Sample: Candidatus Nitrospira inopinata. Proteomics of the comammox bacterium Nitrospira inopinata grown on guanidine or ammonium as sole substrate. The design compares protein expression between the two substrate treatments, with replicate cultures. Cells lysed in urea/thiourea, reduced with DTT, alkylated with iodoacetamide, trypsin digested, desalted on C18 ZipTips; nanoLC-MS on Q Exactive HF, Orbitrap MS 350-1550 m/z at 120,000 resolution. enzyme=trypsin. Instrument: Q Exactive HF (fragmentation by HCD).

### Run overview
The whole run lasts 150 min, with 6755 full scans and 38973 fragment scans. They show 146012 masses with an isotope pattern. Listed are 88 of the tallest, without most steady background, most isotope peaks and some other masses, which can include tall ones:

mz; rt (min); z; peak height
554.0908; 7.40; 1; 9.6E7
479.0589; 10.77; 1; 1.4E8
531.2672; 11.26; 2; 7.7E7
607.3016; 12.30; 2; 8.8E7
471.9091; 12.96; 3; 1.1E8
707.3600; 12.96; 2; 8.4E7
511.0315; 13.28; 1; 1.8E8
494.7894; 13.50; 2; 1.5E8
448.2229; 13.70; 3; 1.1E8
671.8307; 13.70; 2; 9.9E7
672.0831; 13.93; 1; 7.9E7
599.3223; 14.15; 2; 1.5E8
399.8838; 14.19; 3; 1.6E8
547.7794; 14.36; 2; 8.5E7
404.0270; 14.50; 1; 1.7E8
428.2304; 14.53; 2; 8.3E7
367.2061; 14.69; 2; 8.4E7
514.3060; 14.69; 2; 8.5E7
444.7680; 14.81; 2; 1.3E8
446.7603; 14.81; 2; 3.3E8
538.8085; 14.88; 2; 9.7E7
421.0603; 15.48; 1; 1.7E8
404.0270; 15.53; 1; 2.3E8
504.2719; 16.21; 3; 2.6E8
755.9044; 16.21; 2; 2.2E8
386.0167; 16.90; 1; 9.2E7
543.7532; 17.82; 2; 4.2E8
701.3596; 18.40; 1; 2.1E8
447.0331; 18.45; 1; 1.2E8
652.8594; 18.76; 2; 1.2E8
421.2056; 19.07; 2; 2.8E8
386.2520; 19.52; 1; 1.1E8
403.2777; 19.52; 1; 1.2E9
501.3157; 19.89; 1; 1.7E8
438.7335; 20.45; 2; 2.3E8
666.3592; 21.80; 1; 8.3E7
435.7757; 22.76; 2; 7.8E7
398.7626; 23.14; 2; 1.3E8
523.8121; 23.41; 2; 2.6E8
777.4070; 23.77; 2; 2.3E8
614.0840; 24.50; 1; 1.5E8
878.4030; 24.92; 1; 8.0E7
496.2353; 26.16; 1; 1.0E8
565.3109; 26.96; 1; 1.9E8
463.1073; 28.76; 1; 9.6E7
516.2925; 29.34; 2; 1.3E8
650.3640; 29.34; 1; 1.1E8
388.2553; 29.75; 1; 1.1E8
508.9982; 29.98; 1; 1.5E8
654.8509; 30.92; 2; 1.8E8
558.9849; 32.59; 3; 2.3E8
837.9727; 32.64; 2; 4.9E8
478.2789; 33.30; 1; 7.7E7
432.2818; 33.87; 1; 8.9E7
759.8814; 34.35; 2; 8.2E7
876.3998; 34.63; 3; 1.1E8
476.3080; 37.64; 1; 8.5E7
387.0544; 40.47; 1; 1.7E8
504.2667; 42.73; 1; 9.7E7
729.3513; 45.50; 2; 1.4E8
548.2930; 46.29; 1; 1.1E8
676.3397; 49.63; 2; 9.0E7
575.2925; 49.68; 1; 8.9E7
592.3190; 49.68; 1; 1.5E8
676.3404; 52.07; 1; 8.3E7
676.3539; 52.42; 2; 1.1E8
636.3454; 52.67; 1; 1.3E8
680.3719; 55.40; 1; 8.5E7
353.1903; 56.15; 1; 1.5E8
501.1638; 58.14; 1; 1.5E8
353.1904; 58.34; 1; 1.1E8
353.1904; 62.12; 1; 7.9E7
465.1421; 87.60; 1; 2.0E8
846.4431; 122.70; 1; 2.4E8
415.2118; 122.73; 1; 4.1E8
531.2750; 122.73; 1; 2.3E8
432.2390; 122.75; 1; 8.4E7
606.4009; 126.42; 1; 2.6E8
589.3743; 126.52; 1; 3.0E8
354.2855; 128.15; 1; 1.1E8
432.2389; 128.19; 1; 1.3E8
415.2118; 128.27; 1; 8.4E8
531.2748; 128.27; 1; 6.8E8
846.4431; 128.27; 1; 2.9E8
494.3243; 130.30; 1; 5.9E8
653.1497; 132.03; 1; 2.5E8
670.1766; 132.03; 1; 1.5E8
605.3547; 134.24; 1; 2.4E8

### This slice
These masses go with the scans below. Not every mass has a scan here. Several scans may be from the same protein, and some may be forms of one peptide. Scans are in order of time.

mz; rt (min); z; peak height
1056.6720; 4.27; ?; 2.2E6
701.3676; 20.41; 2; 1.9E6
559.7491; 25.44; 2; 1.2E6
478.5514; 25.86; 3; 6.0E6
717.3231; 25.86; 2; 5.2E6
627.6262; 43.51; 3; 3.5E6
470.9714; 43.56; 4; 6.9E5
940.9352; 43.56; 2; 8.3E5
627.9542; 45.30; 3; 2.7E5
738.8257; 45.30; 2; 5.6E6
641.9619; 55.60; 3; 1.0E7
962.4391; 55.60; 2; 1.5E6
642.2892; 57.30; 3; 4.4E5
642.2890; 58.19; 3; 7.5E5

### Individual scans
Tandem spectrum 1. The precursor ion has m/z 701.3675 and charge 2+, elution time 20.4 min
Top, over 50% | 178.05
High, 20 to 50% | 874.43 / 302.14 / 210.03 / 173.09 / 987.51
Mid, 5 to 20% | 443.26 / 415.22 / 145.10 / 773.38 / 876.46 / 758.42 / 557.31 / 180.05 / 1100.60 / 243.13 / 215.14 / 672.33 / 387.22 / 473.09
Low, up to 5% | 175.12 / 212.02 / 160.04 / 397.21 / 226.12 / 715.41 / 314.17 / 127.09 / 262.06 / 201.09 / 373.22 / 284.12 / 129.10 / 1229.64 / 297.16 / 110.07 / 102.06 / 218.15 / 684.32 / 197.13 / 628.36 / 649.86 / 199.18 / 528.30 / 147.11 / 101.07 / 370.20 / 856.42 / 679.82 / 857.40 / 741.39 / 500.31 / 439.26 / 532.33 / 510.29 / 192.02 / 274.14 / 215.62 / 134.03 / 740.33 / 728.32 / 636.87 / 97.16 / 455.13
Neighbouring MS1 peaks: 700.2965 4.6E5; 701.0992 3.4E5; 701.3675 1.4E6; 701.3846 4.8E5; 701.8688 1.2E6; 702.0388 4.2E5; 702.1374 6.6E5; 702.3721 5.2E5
Interpreted peaks:
147.11: y1
218.15: y2
443.26: y4
557.31: y5
672.33: y6
773.38: y7
874.43: y8
987.51: y9
1100.60: y10
1229.64: y11
173.09: b2
302.14: b3
415.22: b4
528.30: b5
129.10: y1-H2O
856.42: y8-H2O
857.40: y8-NH3
284.12: b3-H2O
397.21: b4-H2O
510.29: b5-H2O
145.10: a2
274.14: a3
387.22: a4
500.31: a5
197.13: int IT-H2O
201.09: int AE
215.14: int IT
226.12: int PQ
243.13: int EL
297.16: int PQA
314.17: int AEL
101.07: imm(Q)
102.06: imm(E)
Match: TAELITTDNPQAK
Confidence in the match: confident

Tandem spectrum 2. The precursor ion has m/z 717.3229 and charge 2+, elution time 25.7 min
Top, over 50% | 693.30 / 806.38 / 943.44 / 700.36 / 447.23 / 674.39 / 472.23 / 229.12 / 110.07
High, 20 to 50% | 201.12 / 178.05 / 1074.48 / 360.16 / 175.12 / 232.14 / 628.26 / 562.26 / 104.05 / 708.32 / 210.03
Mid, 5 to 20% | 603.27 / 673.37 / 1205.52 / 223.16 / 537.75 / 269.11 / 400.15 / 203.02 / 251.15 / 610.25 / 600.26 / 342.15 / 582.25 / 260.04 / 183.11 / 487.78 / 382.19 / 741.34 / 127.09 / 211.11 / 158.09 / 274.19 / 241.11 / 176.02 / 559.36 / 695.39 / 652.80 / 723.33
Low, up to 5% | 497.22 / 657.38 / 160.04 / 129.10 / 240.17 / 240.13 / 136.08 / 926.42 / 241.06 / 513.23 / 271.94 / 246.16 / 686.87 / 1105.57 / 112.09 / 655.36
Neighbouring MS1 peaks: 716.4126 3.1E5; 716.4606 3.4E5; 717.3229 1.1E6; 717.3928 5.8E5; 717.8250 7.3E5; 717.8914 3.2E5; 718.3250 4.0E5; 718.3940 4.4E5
Interpreted peaks:
175.12: y1
246.16: y2
447.23: y4
562.26: y5
693.30: y6
806.38: y7
943.44: y8
472.23: y8++
1074.48: y9
537.75: y9++
1205.52: y10
603.27: y10++
652.80: y11++
229.12: b2
360.16: b3
628.26: b5
741.34: b6
158.09: y1-NH3
926.42: y8-NH3
211.11: b2-H2O
342.15: b3-H2O
610.25: b5-H2O
723.33: b6-H2O
201.12: a2
600.26: a5
708.32: precursor-H2O++
223.16: int HI-CO
241.11: int MH-CO
251.15: int HI
269.11: int MH
382.19: int MHI
400.15: int MMH
497.22: int HIMD
513.23: int MMHI
104.05: imm(M)
110.07: imm(H)
112.09: imm(R-NH3)
Match: EVMMHIMDSNAR
Confidence in the match: confident

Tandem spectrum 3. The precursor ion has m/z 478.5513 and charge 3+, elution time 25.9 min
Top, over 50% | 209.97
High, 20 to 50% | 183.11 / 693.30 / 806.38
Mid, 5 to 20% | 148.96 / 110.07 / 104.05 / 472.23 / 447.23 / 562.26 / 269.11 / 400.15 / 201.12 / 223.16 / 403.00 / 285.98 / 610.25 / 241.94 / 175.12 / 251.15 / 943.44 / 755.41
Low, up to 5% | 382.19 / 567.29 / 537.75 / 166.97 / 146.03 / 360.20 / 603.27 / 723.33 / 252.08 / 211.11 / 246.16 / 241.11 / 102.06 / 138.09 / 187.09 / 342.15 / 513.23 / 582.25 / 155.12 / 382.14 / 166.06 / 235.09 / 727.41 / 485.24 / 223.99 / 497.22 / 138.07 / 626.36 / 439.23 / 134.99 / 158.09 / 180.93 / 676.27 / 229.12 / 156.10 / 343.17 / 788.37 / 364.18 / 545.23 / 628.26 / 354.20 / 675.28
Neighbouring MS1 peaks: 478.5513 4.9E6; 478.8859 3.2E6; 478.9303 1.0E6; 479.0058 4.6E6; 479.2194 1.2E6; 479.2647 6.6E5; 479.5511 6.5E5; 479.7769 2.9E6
Same neutral mass as scan 2, in a different charge state and at about the same time. The peaks in common include scan 2's y4, y5, y6, y7, y8, y8++, y9++ and y10++.
Interpreted peaks:
175.12: y1
246.16: y2
360.20: y3
447.23: y4
562.26: y5
693.30: y6
806.38: y7
943.44: y8
472.23: y8++
537.75: y9++
603.27: y10++
229.12: b2
628.26: b5
158.09: y1-NH3
343.17: y3-NH3
545.23: y5-NH3
675.28: y6-H2O
676.27: y6-NH3
788.37: y7-H2O
211.11: b2-H2O
342.15: b3-H2O
610.25: b5-H2O
723.33: b6-H2O
102.06: a1
201.12: a2
223.16: int HI-CO
241.11: int MH-CO
251.15: int HI
269.11: int MH
382.19: int MHI
400.15: int MMH
497.22: int HIMD
513.23: int MMHI
104.05: imm(M)
110.07: imm(H)
Match: EVMMHIMDSNAR
Confidence in the match: confident

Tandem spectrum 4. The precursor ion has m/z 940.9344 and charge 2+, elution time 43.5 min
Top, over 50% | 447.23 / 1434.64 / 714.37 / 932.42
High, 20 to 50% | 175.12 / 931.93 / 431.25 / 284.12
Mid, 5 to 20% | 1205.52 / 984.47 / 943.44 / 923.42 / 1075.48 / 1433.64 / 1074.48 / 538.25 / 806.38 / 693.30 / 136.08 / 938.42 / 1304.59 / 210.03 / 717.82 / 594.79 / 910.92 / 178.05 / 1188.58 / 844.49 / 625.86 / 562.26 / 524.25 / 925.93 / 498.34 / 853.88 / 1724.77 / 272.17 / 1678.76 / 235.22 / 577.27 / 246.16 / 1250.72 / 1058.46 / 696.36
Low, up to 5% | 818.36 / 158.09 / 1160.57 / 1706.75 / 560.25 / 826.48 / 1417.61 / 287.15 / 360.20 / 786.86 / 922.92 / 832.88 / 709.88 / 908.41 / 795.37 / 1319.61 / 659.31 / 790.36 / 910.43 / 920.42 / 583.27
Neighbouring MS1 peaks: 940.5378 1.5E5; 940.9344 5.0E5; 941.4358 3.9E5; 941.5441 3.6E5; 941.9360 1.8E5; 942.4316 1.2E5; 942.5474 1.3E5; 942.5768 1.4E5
Against scan 3, the neutral mass is about 447.22 Da heavier. Recurring here: that scan's y1, y2, y3, y4, y5, y6, y7 and y8. Moved by the same mass: that scan's b5 to 1075.48 (b9 here).
Interpreted peaks:
175.12: y1
246.16: y2
360.20: y3
447.23: y4
562.26: y5
693.30: y6
806.38: y7
943.44: y8
1074.48: y9
1205.52: y10
1304.59: y11
1433.64: y12
795.37: y13++
577.27: b5
938.42: b8
1075.48: b9
538.25: b9++
1188.58: b10
594.79: b10++
1319.61: b11
1434.64: b12
717.82: b12++
818.36: b14++
1706.75: b15
853.88: b15++
158.09: y1-NH3
786.86: y13-NH3++
560.25: b5-NH3
659.31: b6-NH3
790.36: b7-NH3
920.42: b8-H2O
1058.46: b9-NH3
1417.61: b12-NH3
910.43: a8
1160.57: a10
1678.76: a15
931.93: precursor-H2O++
932.42: precursor-NH3++
Match: GSFREVMMHIMDSNAR
Confidence in the match: confident

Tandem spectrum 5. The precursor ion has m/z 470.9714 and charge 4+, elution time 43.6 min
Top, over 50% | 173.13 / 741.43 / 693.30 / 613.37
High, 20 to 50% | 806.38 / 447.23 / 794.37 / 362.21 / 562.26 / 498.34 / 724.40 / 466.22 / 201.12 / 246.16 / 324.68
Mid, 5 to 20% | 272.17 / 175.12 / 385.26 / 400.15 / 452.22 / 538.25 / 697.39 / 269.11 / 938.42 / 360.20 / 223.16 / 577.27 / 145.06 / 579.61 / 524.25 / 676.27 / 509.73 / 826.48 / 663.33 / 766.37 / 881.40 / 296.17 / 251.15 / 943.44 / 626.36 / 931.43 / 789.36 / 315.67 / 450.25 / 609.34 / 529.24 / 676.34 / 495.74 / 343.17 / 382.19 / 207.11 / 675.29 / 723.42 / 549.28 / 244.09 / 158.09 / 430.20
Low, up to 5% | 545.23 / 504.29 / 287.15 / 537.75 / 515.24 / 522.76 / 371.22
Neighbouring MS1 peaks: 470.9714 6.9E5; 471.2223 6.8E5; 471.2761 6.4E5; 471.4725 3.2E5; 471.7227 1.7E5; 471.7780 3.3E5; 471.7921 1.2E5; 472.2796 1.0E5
Same neutral mass as scan 4, at another charge and at about the same time. Shared peaks include that scan's y1, y2, y3, y4, y5, y6, y7 and y8.
Interpreted peaks:
175.12: y1
246.16: y2
360.20: y3
447.23: y4
562.26: y5
693.30: y6
806.38: y7
943.44: y8
537.75: y9++
579.61: y14+++
145.06: b2
577.27: b5
676.34: b6
938.42: b8
538.25: b9++
158.09: y1-NH3
343.17: y3-NH3
430.20: y4-NH3
545.23: y5-NH3
675.29: y6-H2O
676.27: y6-NH3
529.24: b9-H2O++
549.28: a5
382.19: int MHI
400.15: int MMH
Match: GSFREVMMHIMDSNAR
Confidence in the match: confident

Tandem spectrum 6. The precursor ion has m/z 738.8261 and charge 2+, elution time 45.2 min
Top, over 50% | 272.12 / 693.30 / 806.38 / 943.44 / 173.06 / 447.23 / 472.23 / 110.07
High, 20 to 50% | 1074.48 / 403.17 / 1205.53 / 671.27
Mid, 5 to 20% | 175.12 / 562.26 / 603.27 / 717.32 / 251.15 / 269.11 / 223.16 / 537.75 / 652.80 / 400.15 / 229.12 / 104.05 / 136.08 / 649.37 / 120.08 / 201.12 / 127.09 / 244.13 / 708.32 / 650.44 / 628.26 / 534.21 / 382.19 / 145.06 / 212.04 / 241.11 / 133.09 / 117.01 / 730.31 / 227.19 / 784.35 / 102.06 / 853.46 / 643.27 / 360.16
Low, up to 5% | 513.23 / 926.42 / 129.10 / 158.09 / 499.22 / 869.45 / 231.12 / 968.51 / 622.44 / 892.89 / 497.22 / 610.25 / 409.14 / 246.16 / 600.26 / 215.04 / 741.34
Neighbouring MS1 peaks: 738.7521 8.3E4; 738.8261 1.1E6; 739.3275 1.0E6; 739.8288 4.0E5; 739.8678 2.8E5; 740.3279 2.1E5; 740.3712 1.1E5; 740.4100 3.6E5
Compared with scan 3, this peptide measures about 43.01 Da heavier. Shared peaks include scan 3's y4, y5, y6, y7, y8, y8++, y9++ and y10++. Shifted by that mass: scan 3's b2 to 272.12, b5 to 671.27.
Interpreted peaks:
175.12: y1
246.16: y2
447.23: y4
562.26: y5
693.30: y6
806.38: y7
943.44: y8
472.23: y8++
1074.48: y9
537.75: y9++
1205.53: y10
603.27: y10++
652.80: y11++
173.06: b1
272.12: b2
403.17: b3
534.21: b4
671.27: b5
784.35: b6
158.09: y1-NH3
926.42: y8-NH3
145.06: a1
244.13: a2
643.27: a5
730.31: precursor-NH3++
223.16: int HI-CO
231.12: int VM
241.11: int MH-CO
251.15: int HI
269.11: int MH
360.16: int IMD
382.19: int MHI
400.15: int MMH
497.22: int HIMD
499.22: int VMMH
513.23: int MMHI
102.06: imm(E)
104.05: imm(M)
110.07: imm(H)
Match: (carb)-EVMMHIMDSNAR
Confidence in the match: fairly confident

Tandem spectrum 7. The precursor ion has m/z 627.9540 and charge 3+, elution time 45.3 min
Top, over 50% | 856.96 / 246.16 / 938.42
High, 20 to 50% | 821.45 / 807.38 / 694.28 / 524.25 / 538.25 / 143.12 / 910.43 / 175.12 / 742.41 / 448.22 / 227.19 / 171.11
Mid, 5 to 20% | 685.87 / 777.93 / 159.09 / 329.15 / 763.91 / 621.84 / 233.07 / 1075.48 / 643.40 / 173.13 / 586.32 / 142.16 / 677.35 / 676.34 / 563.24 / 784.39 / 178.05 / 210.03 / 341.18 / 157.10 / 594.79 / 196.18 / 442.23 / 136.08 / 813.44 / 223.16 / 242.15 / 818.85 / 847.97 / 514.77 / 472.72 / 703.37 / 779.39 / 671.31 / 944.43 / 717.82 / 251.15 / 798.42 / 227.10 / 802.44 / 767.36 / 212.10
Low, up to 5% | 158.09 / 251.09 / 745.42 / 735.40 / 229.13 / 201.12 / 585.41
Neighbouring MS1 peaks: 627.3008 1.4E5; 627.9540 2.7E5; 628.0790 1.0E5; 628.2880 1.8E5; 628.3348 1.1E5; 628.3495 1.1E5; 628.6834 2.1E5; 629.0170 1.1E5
Compared with scan 5, this peptide measures about 0.98 Da heavier. Recurring here: that scan's b6, b8, b9++, y1 and y2. Moved by the same mass: scan 5's y4 to 448.22, y5 to 563.24, y6 to 694.28, y8 to 944.43.
Interpreted peaks:
175.12: y1
246.16: y2
448.22: y4
563.24: y5
694.28: y6
944.43: y8
472.72: y8++
676.34: b6
807.38: b7
938.42: b8
1075.48: b9
538.25: b9++
594.79: b10++
717.82: b12++
818.85: b14++
158.09: y1-NH3
229.13: y2-NH3
779.39: a7
910.43: a8
Match: GSFREVMMHIMDSN(deam)AR
Confidence in the match: confident

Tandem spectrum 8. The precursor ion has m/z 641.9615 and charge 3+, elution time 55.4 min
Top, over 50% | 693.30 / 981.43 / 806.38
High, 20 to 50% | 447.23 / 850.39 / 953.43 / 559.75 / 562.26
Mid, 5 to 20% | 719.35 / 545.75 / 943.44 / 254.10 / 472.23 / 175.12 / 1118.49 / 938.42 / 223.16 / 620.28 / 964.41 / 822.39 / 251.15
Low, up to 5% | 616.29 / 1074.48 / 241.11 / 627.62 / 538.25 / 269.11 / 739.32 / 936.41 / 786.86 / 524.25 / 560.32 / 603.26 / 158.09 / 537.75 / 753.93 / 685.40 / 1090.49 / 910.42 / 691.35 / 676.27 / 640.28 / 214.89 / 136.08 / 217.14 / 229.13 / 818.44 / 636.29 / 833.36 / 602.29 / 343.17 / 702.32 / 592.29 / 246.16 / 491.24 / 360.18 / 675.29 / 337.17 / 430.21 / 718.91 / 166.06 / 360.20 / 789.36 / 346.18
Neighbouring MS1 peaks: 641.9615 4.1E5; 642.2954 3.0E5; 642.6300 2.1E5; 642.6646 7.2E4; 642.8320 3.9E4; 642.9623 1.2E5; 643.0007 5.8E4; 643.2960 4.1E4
Relative to scan 5, the neutral mass is about 43.01 Da heavier. The peaks in common include that scan's y2, y3, y4, y5, y6, y7, y8 and y9++. Moved by the same mass, divided by the ion's charge: scan 5's b5 to 620.28, b6 to 719.35, b8 to 981.43, b9++ to 559.75.
Interpreted peaks:
175.12: y1
246.16: y2
360.20: y3
447.23: y4
562.26: y5
693.30: y6
806.38: y7
943.44: y8
472.23: y8++
1074.48: y9
537.75: y9++
491.24: b4
620.28: b5
719.35: b6
360.18: b6++
850.39: b7
981.43: b8
1118.49: b9
559.75: b9++
616.29: b10++
739.32: b12++
158.09: y1-NH3
229.13: y2-NH3
343.17: y3-NH3
430.21: y4-NH3
675.29: y6-H2O
676.27: y6-NH3
789.36: y7-NH3
786.86: y13-NH3++
702.32: b6-NH3
833.36: b7-NH3
964.41: b8-NH3
592.29: a5
691.35: a6
822.39: a7
953.43: a8
1090.49: a9
636.29: precursor-NH3+++
223.16: int HI-CO
241.11: int MH-CO
251.15: int HI
269.11: int MH
538.25: y9++ isotope
Match: (carb)-GSFREVMMHIMDSNAR
Confidence in the match: fairly confident

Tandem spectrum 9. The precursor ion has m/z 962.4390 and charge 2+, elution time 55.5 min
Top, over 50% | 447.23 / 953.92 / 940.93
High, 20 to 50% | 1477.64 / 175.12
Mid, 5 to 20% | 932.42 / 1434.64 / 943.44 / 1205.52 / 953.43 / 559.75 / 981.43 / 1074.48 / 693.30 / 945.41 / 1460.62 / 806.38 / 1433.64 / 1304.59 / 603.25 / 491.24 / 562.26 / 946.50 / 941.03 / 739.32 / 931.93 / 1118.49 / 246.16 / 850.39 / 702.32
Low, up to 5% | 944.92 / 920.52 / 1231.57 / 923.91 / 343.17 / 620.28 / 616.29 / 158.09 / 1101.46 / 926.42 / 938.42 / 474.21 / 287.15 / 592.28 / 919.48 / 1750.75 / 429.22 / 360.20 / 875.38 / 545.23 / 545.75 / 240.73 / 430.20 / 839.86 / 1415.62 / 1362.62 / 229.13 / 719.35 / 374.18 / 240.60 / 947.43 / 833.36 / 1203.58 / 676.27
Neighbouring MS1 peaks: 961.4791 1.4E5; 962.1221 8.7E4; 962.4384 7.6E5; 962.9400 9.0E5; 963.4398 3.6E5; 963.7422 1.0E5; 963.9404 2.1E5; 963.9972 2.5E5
The same neutral mass as scan 8, at another charge and at about the same time. The peaks in common include that scan's y2, y3, y4, y5, y6, y7, y8 and y9.
Interpreted peaks:
175.12: y1
246.16: y2
360.20: y3
447.23: y4
562.26: y5
693.30: y6
806.38: y7
943.44: y8
1074.48: y9
1205.52: y10
1304.59: y11
1433.64: y12
491.24: b4
620.28: b5
719.35: b6
850.39: b7
981.43: b8
1118.49: b9
559.75: b9++
1231.57: b10
616.29: b10++
1362.62: b11
1477.64: b12
739.32: b12++
839.86: b14++
875.38: b15++
158.09: y1-NH3
229.13: y2-NH3
343.17: y3-NH3
429.22: y4-H2O
430.20: y4-NH3
545.23: y5-NH3
676.27: y6-NH3
926.42: y8-NH3
1415.62: y12-H2O
474.21: b4-NH3
702.32: b6-NH3
833.36: b7-NH3
1101.46: b9-NH3
1460.62: b12-NH3
592.28: a5
1203.58: a10
953.43: precursor-H2O++
953.92: precursor-NH3++
1434.64: y12 isotope
Match: (carb)-GSFREVMMHIMDSNAR
Confidence in the match: leaning

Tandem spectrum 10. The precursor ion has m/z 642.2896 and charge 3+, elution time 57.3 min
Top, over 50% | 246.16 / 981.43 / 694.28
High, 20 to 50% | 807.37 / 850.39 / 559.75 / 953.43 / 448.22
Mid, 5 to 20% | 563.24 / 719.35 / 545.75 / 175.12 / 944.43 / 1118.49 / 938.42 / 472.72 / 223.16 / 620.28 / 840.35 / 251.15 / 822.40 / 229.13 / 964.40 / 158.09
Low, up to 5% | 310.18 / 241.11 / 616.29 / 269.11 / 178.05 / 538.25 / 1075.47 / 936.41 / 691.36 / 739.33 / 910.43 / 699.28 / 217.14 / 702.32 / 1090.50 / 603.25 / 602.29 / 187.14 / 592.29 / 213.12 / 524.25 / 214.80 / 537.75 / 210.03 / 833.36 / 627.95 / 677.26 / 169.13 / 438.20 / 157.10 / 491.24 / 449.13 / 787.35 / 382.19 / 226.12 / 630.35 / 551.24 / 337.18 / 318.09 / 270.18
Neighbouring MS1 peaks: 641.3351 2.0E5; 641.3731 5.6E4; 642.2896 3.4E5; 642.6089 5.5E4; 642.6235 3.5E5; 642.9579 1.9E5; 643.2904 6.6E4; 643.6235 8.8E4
Interpreted peaks: no assignments
Match: no reliable match

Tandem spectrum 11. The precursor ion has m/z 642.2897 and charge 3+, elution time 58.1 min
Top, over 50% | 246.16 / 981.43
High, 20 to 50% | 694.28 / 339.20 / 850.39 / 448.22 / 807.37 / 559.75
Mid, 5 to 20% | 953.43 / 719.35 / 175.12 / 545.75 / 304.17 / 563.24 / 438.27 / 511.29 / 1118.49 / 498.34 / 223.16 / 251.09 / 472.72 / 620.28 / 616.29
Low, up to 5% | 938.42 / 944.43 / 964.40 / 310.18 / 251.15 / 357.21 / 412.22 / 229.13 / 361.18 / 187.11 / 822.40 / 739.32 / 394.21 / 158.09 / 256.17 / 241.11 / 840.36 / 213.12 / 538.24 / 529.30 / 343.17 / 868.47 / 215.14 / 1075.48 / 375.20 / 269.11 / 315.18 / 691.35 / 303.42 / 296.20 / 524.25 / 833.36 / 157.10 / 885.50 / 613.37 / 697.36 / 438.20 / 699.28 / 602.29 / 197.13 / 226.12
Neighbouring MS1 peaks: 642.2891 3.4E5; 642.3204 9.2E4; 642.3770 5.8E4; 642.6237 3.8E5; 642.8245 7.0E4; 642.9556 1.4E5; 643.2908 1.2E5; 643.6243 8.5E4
Interpreted peaks:
175.12: y1
246.16: y2
850.39: y7
1118.49: y9
559.75: y9++
739.32: y12++
807.37: b7
938.42: b8
1075.48: b9
538.24: b9++
840.36: b14++
158.09: y1-NH3
229.13: y2-NH3
343.17: y3-NH3
Match: GSFREVMMHIM(ox)DS(fo)NAR
Confidence in the match: doubtful

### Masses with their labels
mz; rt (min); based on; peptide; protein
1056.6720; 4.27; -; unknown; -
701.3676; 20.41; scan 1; TAELITTDNPQAK; Plastocyanin-like domain-containing protein (A0A0S4KVS0)
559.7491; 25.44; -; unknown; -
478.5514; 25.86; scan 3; EVMMHIMDSNAR; Plastocyanin-like domain-containing protein (A0A0S4KVS0)
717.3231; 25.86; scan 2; EVMMHIMDSNAR; Plastocyanin-like domain-containing protein (A0A0S4KVS0)
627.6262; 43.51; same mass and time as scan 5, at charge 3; GSFREVMMHIMDSNAR; Plastocyanin-like domain-containing protein (A0A0S4KVS0)
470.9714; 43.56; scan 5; GSFREVMMHIMDSNAR; Plastocyanin-like domain-containing protein (A0A0S4KVS0)
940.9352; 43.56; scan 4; GSFREVMMHIMDSNAR; Plastocyanin-like domain-containing protein (A0A0S4KVS0)
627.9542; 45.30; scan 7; GSFREVMMHIMDSN(deam)AR; Plastocyanin-like domain-containing protein (A0A0S4KVS0)
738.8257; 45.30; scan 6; (carb)-EVMMHIMDSNAR; Plastocyanin-like domain-containing protein (A0A0S4KVS0)
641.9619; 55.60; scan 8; (carb)-GSFREVMMHIMDSNAR; Plastocyanin-like domain-containing protein (A0A0S4KVS0)
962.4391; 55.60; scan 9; (carb)-GSFREVMMHIMDSNAR (uncertain); Plastocyanin-like domain-containing protein (A0A0S4KVS0), if the peptide is right
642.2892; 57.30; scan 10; unknown; -
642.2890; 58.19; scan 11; GSFREVMMHIM(ox)DS(fo)NAR (only a guess); Plastocyanin-like domain-containing protein (A0A0S4KVS0), if the peptide is right

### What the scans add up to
- Scans 1, 2, 3, 4, 5, 6, 7 and 8: 3 peptides of Plastocyanin-like domain-containing protein (NITINOP_0723, A0A0S4KVS0, Candidatus Nitrospira). These scans cover residues 968-996 of its 1577 residues. Scans 9 and 11 may belong here too.